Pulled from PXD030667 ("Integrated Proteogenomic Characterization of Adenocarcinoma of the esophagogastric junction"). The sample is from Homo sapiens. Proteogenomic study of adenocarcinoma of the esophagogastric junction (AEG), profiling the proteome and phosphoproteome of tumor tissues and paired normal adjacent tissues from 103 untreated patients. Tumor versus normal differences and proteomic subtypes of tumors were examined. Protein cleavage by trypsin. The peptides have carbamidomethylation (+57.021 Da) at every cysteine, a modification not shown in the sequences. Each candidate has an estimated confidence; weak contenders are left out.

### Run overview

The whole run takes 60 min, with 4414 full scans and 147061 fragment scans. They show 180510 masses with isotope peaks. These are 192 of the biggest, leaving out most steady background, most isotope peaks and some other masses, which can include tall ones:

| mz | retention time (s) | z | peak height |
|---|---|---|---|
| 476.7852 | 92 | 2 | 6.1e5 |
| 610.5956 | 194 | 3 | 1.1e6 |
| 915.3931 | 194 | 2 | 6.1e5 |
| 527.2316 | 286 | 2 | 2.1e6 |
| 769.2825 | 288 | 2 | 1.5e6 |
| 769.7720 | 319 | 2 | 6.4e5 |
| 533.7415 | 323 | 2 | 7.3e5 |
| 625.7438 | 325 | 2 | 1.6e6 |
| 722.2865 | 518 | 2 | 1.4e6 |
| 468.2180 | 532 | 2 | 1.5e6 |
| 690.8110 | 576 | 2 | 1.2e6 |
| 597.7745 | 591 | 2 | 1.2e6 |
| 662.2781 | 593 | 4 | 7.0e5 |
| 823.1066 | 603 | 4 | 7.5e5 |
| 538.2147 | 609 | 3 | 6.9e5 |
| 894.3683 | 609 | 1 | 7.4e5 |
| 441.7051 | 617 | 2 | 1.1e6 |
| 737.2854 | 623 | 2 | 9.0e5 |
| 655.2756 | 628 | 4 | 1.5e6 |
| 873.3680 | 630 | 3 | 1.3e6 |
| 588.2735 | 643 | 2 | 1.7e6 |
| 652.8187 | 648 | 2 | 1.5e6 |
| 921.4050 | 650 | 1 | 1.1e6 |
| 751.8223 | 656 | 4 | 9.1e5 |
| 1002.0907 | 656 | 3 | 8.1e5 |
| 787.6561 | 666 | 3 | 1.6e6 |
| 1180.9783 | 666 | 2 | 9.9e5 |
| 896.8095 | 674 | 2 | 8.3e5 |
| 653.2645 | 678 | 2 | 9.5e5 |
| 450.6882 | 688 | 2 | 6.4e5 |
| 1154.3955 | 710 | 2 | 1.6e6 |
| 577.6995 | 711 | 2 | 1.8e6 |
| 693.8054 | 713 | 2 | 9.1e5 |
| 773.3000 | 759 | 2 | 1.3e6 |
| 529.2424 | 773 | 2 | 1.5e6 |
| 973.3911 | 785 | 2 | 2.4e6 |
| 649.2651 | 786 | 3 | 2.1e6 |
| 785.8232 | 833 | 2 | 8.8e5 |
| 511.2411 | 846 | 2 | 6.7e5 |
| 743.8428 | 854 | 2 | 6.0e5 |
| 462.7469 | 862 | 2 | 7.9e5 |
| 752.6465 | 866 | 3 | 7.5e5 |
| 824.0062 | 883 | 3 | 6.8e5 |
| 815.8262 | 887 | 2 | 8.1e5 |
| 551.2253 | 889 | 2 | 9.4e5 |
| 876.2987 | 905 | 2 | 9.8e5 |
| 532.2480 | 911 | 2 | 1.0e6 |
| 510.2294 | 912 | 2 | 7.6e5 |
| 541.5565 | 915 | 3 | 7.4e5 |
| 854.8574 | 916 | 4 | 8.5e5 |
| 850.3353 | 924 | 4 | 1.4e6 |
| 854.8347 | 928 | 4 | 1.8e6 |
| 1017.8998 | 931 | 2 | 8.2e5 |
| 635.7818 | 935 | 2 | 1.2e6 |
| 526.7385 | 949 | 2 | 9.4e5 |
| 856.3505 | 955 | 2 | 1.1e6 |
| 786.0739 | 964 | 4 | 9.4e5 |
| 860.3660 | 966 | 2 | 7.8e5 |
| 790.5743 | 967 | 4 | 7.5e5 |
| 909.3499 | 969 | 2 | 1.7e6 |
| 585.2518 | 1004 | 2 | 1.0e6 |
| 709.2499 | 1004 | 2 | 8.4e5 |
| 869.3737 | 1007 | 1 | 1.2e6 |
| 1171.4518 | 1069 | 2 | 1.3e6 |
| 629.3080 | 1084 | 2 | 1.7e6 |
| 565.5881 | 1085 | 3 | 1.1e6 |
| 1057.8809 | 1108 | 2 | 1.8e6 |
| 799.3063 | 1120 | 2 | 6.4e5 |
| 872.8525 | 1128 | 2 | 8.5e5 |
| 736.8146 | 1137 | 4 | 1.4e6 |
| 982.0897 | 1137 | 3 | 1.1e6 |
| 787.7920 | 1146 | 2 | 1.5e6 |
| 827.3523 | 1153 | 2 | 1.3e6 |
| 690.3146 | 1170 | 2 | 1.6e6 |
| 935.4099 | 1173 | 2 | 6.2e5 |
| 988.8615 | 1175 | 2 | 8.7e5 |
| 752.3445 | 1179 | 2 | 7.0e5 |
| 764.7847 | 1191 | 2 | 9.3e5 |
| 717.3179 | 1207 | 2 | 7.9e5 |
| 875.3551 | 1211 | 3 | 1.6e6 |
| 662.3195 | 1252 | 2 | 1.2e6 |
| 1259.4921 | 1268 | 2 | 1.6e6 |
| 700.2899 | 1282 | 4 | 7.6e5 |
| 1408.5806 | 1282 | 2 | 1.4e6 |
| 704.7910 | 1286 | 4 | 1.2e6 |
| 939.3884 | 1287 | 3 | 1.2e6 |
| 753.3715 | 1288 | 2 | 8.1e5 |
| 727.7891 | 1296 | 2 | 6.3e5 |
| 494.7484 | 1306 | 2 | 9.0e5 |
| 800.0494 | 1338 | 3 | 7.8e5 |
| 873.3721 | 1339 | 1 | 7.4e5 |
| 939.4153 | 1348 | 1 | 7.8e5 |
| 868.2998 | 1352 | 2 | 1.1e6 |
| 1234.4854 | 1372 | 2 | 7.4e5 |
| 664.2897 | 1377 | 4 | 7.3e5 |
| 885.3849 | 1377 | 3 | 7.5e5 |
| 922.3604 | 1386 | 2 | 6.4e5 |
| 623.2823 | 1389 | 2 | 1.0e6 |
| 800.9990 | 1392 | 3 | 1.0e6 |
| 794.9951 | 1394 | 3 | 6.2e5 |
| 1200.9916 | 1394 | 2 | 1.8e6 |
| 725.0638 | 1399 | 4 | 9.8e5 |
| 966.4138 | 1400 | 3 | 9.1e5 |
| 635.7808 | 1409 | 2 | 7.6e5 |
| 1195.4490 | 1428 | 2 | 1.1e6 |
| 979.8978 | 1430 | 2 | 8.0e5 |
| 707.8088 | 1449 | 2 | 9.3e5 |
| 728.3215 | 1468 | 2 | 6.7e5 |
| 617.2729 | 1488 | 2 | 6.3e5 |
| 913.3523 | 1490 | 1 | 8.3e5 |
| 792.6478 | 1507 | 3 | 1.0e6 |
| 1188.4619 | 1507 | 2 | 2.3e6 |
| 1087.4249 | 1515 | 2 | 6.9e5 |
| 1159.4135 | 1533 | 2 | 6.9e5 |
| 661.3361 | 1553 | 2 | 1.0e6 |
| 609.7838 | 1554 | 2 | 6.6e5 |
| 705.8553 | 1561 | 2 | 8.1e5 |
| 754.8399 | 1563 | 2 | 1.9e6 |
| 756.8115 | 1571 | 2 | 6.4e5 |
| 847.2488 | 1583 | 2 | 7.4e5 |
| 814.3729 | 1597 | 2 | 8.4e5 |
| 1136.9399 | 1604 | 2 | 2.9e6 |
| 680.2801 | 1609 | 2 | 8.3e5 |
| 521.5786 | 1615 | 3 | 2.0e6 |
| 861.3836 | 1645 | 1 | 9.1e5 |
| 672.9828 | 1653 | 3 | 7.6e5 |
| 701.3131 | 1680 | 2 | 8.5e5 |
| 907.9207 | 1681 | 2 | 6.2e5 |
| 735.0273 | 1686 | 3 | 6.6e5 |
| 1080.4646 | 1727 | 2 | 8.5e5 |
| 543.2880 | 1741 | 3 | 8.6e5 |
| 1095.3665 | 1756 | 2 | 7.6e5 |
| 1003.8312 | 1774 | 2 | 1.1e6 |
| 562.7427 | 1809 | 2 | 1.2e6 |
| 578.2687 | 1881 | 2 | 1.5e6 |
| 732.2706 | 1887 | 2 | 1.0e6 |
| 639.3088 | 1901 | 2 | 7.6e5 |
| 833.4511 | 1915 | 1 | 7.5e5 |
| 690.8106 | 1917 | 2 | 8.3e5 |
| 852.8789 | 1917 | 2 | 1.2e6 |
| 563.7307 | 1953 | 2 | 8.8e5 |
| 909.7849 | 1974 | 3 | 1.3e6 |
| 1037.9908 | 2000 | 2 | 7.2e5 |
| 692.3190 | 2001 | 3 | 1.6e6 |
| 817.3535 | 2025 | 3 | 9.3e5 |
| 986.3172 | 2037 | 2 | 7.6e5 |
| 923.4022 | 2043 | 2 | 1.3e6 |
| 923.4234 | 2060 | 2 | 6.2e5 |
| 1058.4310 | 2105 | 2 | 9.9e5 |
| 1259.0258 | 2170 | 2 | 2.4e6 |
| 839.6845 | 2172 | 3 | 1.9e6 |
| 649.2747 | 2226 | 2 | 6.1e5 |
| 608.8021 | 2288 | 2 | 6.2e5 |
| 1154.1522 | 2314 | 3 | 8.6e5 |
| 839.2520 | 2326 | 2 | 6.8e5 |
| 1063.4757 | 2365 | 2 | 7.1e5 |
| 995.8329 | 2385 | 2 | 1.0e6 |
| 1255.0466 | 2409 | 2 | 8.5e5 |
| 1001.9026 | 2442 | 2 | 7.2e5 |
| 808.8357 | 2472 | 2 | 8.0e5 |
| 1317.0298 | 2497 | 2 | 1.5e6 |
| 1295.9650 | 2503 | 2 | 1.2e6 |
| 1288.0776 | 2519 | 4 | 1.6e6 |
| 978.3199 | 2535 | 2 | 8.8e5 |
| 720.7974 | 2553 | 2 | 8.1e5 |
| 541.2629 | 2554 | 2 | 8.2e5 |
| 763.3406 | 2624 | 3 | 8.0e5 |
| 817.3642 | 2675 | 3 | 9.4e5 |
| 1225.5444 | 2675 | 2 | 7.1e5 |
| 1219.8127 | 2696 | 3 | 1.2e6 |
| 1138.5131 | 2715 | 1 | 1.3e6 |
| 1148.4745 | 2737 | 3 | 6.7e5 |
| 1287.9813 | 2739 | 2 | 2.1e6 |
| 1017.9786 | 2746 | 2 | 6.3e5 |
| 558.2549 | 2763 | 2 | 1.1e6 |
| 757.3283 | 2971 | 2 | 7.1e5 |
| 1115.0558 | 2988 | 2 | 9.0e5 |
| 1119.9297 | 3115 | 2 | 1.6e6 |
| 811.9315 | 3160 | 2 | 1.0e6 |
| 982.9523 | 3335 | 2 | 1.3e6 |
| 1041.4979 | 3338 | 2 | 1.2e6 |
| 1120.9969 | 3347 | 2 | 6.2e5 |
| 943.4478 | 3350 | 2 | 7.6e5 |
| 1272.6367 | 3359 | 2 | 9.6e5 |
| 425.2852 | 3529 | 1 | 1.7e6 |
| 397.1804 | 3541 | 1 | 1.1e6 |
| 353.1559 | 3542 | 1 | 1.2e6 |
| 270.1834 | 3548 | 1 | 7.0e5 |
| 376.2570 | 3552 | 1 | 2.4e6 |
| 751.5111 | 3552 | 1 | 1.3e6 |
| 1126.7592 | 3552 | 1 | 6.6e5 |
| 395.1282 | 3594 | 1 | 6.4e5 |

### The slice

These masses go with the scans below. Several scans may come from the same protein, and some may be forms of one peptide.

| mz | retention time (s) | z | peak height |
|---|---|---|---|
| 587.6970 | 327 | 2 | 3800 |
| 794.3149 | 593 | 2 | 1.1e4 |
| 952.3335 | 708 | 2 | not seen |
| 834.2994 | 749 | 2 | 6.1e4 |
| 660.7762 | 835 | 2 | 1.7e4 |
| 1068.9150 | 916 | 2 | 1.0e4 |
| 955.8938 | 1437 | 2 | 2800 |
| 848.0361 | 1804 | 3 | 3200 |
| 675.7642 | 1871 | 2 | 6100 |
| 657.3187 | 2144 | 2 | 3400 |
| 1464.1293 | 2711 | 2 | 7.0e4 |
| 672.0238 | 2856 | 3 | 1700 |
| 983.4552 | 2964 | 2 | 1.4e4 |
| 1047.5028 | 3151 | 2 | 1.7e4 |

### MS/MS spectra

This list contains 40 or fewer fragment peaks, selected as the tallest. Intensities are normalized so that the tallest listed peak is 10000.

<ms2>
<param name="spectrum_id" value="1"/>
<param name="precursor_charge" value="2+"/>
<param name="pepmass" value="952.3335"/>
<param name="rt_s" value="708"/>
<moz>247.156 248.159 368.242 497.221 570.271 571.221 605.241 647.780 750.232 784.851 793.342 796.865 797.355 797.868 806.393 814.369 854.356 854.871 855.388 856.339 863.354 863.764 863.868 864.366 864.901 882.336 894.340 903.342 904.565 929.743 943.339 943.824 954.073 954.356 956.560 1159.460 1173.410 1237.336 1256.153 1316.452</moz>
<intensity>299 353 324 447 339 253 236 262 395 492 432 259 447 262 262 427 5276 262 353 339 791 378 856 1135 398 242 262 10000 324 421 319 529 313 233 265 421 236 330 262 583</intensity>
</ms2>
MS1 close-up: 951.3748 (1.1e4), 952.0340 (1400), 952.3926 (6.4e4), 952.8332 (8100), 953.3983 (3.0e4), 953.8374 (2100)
Best candidate: RAS(ph)VRGS(ph)S(ph)EEDEDAR (low)
Assignments: y5 605.241, b7-H2O 856.339, y7 863.354, prec-H3PO4++ 903.342, prec-H2O++ 943.339, prec-NH3++ 943.824, y10-NH3 1237.336, b11-H3PO4 1316.452

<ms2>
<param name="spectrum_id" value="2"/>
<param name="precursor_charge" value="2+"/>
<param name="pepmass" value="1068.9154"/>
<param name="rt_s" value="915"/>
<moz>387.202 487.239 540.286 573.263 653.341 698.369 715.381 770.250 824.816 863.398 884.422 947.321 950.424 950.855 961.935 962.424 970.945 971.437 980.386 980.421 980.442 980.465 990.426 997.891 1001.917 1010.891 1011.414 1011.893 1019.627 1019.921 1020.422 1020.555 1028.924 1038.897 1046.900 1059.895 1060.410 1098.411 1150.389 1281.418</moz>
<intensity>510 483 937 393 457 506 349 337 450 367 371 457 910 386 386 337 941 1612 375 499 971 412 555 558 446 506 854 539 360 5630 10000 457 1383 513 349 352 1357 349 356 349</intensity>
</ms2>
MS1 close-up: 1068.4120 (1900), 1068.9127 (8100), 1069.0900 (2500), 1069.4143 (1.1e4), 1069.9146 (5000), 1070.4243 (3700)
Best candidate: ASVRGS(ph)SEEDEDART(ph)PDR (very low); or AS(ph)VRGSSEEDEDART(ph)PDR (very low); or ASVRGSS(ph)EEDEDART(ph)PDR (very low); or ASVRGS(ph)S(ph)EEDEDARTPDR (very low)
Same sequence; the site is what is uncertain.
Assignments (first sequence): y3 387.202, b6-H3PO4 540.286, prec-H3PO4++ 1019.921, prec-H3PO4++ iso1 1020.422, prec-H2O++ 1059.895, prec-NH3++ 1060.410, b10 1098.411

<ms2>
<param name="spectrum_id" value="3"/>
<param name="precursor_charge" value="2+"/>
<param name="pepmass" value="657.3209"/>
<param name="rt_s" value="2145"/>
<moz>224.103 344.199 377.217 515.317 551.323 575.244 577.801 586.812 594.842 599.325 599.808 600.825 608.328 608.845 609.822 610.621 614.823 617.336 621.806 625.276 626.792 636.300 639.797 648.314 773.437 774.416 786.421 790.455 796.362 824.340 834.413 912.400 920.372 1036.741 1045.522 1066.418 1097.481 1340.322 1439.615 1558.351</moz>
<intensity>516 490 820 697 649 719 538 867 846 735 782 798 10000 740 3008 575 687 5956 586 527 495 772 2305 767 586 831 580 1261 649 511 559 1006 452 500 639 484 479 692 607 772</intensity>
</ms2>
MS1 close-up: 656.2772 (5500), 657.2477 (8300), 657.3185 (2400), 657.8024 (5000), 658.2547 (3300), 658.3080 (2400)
Best candidate: ARS(ph)EQFINLR (fairly high)
Assignments: prec-H3PO4++ 608.328, y9++ 621.806, prec-H2O++ 648.314, y6-NH3 773.437, y6 790.455, b7 912.400

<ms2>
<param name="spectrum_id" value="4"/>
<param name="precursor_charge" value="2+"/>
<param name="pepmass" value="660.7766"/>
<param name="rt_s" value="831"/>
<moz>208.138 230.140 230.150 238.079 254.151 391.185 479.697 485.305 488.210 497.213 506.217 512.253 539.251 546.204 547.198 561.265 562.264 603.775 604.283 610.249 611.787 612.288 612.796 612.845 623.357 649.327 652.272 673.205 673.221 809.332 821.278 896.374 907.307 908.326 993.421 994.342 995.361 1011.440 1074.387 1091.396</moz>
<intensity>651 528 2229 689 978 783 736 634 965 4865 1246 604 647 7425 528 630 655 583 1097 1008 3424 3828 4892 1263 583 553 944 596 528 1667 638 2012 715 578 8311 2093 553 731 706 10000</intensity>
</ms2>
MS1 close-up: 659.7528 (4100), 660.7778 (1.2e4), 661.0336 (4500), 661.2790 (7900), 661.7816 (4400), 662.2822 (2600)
Best candidate: TKPSSFS(ph)DSER (fairly high)
Assignments: b2 230.150, y3 391.185, y4-H2O 488.210, y9-H3PO4++ 497.213, y4 506.217, y9++ 546.204, y10-H3PO4++ 561.265, y10++ 610.249, prec-H3PO4++ 611.787, prec-H3PO4++ iso1 612.288, prec-H3PO4++ iso2 612.796, prec-NH3++ 652.272, y5 673.221, y7-H3PO4 809.332, y8-H3PO4 896.374, y7 907.307, y9-H3PO4 993.421, y8 994.342, y9-NH3 1074.387, y9 1091.396

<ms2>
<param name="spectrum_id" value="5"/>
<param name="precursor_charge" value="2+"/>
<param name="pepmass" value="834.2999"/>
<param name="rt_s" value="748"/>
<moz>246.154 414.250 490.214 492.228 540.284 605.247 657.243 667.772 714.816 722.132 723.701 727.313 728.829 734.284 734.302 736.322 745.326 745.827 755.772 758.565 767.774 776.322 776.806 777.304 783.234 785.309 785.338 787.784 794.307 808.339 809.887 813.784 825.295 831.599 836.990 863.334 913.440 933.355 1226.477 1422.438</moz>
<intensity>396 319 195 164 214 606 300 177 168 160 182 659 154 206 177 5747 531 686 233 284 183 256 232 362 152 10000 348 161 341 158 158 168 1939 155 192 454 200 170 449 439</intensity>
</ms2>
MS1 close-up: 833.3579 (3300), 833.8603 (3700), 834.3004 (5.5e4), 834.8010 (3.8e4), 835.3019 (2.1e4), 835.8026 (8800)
Best candidate: ASVRGS(ph)S(ph)EEDEDAR (medium); or AS(ph)VRGSS(ph)EEDEDAR (very low)
Same sequence; the site is what is uncertain.
Assignments (first sequence): y2 246.154, b4 414.250, y4 490.214, b6-H3PO4 540.284, y5 605.247, y6 734.302, prec-H3PO4++ 785.309, prec-H2O++ 825.295, y7 863.334, b12 1422.438

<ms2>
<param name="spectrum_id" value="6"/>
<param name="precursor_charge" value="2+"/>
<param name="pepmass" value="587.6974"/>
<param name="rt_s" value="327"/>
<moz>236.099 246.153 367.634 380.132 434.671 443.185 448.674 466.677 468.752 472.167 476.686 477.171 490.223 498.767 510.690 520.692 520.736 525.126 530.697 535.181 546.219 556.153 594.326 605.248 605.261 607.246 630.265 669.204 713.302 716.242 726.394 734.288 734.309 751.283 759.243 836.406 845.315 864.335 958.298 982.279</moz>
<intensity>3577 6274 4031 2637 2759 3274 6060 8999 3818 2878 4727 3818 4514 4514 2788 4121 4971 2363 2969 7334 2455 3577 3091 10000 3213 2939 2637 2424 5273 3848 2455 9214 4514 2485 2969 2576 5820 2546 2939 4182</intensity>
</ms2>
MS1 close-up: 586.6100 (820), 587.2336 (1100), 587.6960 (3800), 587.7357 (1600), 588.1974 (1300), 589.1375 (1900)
Best candidate: GSS(ph)EEDEDAR (medium); or GS(ph)SEEDEDAR (very low)
Same sequence; the site is what is uncertain.
Assignments (first sequence): y2 246.153, y8-H3PO4++ 466.677, b5-H3PO4 472.167, y4 490.223, y5 605.248, b7-H3PO4 716.242, y6 734.288, y7-H2O 845.315, b9-H2O 982.279

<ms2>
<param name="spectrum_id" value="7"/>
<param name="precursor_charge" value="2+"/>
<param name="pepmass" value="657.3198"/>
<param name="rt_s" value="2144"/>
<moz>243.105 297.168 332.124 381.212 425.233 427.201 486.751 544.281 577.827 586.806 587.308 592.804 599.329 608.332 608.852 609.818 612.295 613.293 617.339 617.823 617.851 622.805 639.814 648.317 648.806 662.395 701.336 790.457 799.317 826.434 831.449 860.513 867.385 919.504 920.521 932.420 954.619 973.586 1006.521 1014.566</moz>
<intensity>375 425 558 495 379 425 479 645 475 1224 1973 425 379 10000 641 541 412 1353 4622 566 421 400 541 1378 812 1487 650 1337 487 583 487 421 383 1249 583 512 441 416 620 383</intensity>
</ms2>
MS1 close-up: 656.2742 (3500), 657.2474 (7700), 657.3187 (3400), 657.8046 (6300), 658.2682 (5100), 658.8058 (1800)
Best candidate: ARS(ph)EQFINLR (fairly high)
Assignments: b3-H3PO4 297.168, prec-H3PO4++ 608.332, y9-NH3++ 613.293, prec-H2O++ 648.317, prec-NH3++ 648.806, y5 662.395, b6-H3PO4 701.336, y6 790.457, b6 799.317, y7 919.504

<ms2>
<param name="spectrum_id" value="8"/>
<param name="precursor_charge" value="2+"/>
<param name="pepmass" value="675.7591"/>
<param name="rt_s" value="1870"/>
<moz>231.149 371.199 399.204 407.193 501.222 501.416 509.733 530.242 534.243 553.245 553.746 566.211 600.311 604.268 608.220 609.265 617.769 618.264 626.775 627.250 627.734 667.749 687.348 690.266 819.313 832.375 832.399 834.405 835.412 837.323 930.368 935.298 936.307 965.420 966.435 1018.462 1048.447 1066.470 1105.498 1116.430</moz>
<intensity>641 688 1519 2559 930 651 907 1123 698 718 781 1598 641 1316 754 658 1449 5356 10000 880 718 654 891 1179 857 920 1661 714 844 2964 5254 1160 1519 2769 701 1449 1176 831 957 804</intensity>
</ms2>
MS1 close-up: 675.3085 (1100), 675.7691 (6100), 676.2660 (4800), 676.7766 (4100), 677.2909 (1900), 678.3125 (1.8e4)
Best candidate: WTKPSSFS(ph)DSE (high)
Assignments: b3-NH3 399.204, b9-H3PO4++ 509.733, b10-H3PO4++ 553.245, b10-H3PO4++ iso1 553.746, y5-H3PO4 566.211, b5 600.311, prec-H3PO4++ 626.775, b6 687.348, b7 834.405, y8-H3PO4 837.323, y8 935.298, y9-H3PO4 965.420, b9-H3PO4 1018.462, y10-H3PO4 1066.470, b10-H3PO4 1105.498, b9 1116.430

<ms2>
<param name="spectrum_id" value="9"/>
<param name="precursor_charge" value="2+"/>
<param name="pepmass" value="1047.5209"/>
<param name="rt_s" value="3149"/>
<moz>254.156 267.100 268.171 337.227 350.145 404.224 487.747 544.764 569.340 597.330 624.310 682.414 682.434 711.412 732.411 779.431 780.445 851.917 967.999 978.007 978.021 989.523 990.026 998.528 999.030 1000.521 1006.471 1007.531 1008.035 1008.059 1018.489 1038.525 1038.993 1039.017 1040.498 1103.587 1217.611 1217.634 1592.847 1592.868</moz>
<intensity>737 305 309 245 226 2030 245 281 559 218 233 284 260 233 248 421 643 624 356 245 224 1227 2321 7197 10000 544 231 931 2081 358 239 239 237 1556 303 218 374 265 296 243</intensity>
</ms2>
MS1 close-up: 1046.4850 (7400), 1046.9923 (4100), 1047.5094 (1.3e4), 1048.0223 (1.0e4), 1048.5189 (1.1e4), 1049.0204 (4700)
Best candidate: RPTELLS(ph)NPQFIVDGATR (fairly high)
Assignments: b2 254.156, y4 404.224, b9++ 544.764, a5 569.340, b5 597.330, b7-H3PO4 779.431, y9-NH3 989.523, prec-H3PO4++ 998.528, prec-H3PO4++ iso1 999.030, prec-H2O++ 1038.525, prec-NH3++ 1039.017, y10 1103.587, y11 1217.634, b14-H3PO4 1592.847

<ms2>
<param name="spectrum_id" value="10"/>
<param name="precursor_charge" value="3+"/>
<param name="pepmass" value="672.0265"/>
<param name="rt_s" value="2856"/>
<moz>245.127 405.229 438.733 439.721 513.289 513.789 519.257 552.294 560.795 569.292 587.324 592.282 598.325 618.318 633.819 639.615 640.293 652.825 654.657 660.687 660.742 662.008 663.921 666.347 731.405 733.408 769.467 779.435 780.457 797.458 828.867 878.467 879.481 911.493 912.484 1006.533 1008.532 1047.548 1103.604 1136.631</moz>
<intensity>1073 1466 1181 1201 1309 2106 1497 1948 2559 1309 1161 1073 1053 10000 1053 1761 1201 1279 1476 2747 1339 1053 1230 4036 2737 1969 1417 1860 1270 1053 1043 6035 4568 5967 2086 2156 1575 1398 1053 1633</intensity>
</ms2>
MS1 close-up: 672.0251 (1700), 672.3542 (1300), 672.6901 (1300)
Best candidate: RPTELLSNPQFIVDGATR (fairly high)
Assignments: y5 519.257, y10++ 552.294, y6 618.318, b11-NH3++ 633.819, y12++ 652.825, prec-NH3+++ 666.347, y7 731.405, b7-H2O 779.435, b7 797.458, y8 878.467, b8 911.493, y9 1006.533, b9 1008.532, y10 1103.604

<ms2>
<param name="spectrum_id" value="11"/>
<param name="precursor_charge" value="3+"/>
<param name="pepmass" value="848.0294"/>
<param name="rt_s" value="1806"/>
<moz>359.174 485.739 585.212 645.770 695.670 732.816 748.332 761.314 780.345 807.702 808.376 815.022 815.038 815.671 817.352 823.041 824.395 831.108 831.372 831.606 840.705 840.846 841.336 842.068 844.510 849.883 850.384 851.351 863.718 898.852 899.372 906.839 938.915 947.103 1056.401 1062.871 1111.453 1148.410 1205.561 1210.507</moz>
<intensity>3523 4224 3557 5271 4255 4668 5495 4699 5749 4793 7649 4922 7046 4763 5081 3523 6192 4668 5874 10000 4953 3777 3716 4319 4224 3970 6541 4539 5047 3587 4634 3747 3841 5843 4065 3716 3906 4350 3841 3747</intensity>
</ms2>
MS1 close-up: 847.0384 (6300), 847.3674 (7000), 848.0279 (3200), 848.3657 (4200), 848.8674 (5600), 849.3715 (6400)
Best candidate: unassigned

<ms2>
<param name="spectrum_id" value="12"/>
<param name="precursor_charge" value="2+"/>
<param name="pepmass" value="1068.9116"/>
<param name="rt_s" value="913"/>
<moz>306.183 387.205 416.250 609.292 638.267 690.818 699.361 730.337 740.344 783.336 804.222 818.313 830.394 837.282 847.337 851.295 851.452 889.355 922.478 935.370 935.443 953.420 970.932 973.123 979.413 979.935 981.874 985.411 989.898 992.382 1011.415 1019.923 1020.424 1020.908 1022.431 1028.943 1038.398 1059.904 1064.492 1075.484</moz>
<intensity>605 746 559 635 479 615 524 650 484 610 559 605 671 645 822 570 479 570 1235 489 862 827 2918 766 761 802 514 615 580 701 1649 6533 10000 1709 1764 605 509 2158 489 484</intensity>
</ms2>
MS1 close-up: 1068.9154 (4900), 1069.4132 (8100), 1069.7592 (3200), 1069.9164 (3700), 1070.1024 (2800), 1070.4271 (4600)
Best candidate: AS(ph)VRGSSEEDEDART(ph)PDR (very low); or ASVRGS(ph)SEEDEDART(ph)PDR (very low); or ASVRGSS(ph)EEDEDART(ph)PDR (very low)
Same sequence; the site is what is uncertain.
Assignments (first sequence): y3 387.205, b6 638.267, b17++ 981.874, prec-H3PO4++ 1019.923, prec-H3PO4++ iso1 1020.424, prec-H2O++ 1059.904

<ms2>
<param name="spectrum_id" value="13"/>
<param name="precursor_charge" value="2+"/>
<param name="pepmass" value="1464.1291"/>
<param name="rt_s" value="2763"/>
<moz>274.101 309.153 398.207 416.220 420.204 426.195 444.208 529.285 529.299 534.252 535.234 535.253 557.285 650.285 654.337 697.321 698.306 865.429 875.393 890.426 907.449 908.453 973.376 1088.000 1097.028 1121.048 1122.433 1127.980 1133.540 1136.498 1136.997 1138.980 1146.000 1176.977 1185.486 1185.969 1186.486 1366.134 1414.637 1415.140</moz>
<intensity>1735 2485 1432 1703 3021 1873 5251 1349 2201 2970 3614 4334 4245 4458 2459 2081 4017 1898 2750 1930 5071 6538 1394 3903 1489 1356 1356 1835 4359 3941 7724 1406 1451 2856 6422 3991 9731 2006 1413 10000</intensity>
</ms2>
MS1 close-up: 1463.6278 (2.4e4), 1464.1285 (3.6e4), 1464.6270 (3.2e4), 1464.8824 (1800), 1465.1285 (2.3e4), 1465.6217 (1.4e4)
Best candidate: none found

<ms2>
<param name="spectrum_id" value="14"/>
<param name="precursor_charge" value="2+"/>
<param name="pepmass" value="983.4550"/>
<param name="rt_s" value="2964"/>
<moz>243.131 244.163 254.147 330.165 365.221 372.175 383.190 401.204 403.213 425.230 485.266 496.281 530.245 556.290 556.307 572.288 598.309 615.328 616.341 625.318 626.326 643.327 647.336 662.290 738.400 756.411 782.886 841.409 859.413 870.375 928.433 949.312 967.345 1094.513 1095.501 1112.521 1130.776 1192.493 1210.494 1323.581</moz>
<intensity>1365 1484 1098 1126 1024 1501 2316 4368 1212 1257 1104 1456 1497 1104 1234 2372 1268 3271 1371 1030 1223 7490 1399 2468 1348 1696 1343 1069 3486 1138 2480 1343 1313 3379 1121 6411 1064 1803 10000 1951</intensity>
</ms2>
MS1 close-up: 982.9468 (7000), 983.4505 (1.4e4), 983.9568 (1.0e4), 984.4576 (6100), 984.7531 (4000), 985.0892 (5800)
Best candidate: ASLELELPSS(ph)PDSTGGTPK (fairly high)
Assignments: int LE 243.131, y2 244.163, b3-H2O 254.147, int SLE 330.165, int ELE 372.175, b4-H2O 383.190, b4 401.204, b5-H2O 496.281, a6 615.328, b6-H2O 625.318, b6 643.327, y7 647.336, y13++ 662.290, b7-H2O 738.400, b7 756.411, y9-H2O 841.409, y9 859.413, y10-H3PO4 928.433, y12-H3PO4 1112.521, y12-H2O 1192.493, y12 1210.494, y13 1323.581

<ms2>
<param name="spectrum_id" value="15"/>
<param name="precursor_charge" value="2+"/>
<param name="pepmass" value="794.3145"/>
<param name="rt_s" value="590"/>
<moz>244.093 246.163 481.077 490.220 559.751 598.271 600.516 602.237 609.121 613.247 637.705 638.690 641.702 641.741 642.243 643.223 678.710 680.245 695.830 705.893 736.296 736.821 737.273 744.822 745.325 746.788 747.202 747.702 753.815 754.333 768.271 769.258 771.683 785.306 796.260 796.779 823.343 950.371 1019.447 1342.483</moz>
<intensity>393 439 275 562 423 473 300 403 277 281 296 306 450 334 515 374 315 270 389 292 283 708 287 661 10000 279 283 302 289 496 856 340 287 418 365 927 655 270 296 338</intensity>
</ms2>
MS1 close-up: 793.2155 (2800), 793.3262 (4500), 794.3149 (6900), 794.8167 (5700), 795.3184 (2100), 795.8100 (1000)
Best candidate: ASVRGS(ph)SEEDEDAR (very low); or AS(ph)VRGSSEEDEDAR (very low)
Same sequence; the site is what is uncertain.
Assignments (first sequence): y4 490.220, prec-H3PO4++ 745.325, prec-H2O++ 785.306, y8 950.371, b12 1342.483

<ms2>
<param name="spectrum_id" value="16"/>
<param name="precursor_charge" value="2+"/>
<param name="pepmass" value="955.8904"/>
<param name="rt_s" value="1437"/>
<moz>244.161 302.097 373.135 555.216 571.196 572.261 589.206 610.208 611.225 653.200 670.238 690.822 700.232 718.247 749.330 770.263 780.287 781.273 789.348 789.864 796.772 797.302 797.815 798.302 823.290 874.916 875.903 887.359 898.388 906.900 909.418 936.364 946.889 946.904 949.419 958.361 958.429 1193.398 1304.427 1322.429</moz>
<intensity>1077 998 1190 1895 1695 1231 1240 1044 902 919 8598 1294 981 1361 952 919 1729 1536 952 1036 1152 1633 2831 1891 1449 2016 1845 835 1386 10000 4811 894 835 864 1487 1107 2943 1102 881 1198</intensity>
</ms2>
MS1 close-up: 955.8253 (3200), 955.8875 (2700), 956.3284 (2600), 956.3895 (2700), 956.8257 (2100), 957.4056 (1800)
Best candidate: M(ox)ADFESGS(ph)IKNEEETK (medium); or M(ox)ADFES(ph)GSIKNEEETK (very low)
Same sequence; the site is what is uncertain.
Assignments (first sequence): int NEE 373.135, b5 610.208, y6 749.330, y13++ 789.348, b8-H3PO4 823.290, prec-H3PO4++ 906.900, b9-H3PO4 936.364, prec-H2O++ 946.889

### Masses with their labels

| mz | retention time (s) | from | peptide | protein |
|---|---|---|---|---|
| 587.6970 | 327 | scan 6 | GSS(ph)EEDEDAR (site uncertain) | LEMD2 |
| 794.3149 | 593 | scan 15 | ASVRGS(ph)SEEDEDAR (only a guess) | LEMD2, if the peptide is right |
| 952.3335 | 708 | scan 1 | RAS(ph)VRGS(ph)S(ph)EEDEDAR (only a guess) | LEMD2, if the peptide is right |
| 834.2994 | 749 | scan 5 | ASVRGS(ph)S(ph)EEDEDAR (site uncertain) | LEMD2 |
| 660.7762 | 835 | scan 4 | TKPSSFS(ph)DSER | LEMD2 |
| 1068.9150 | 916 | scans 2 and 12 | AS(ph)VRGSSEEDEDART(ph)PDR (only a guess) | LEMD2, if the peptide is right |
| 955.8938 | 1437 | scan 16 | M(ox)ADFESGS(ph)IKNEEETK (site uncertain) | TSHZ3 |
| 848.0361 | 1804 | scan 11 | unassigned | - |
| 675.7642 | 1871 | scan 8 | WTKPSSFS(ph)DSE | LEMD2 |
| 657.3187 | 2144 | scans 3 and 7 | ARS(ph)EQFINLR | CAPN1 |
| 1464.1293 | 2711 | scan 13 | unassigned | - |
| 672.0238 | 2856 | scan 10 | RPTELLSNPQFIVDGATR | CAPN1 |
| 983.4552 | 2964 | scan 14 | ASLELELPSS(ph)PDSTGGTPK | TSHZ3 |
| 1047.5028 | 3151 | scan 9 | RPTELLS(ph)NPQFIVDGATR | CAPN1 |

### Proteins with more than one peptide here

- Scans 3, 7, 9 and 10: 2 peptides of Calpain-1 catalytic subunit (CAPN1, P07384). These scans cover residues 87-104 and 472-481 of its 714 residues.
- Scans 4, 5, 6 and 8: 4 peptides of LEM domain-containing protein 2 (LEMD2, Q8NC56). These scans cover residues 133-146 and 492-503 of its 503 residues. Scans 1, 2, 12 and 15 may belong here too.
- Scans 14 and 16: 2 peptides of Teashirt homolog 3 (TSHZ3, Q63HK5). These scans cover residues 85-100 and 324-342 of its 1081 residues.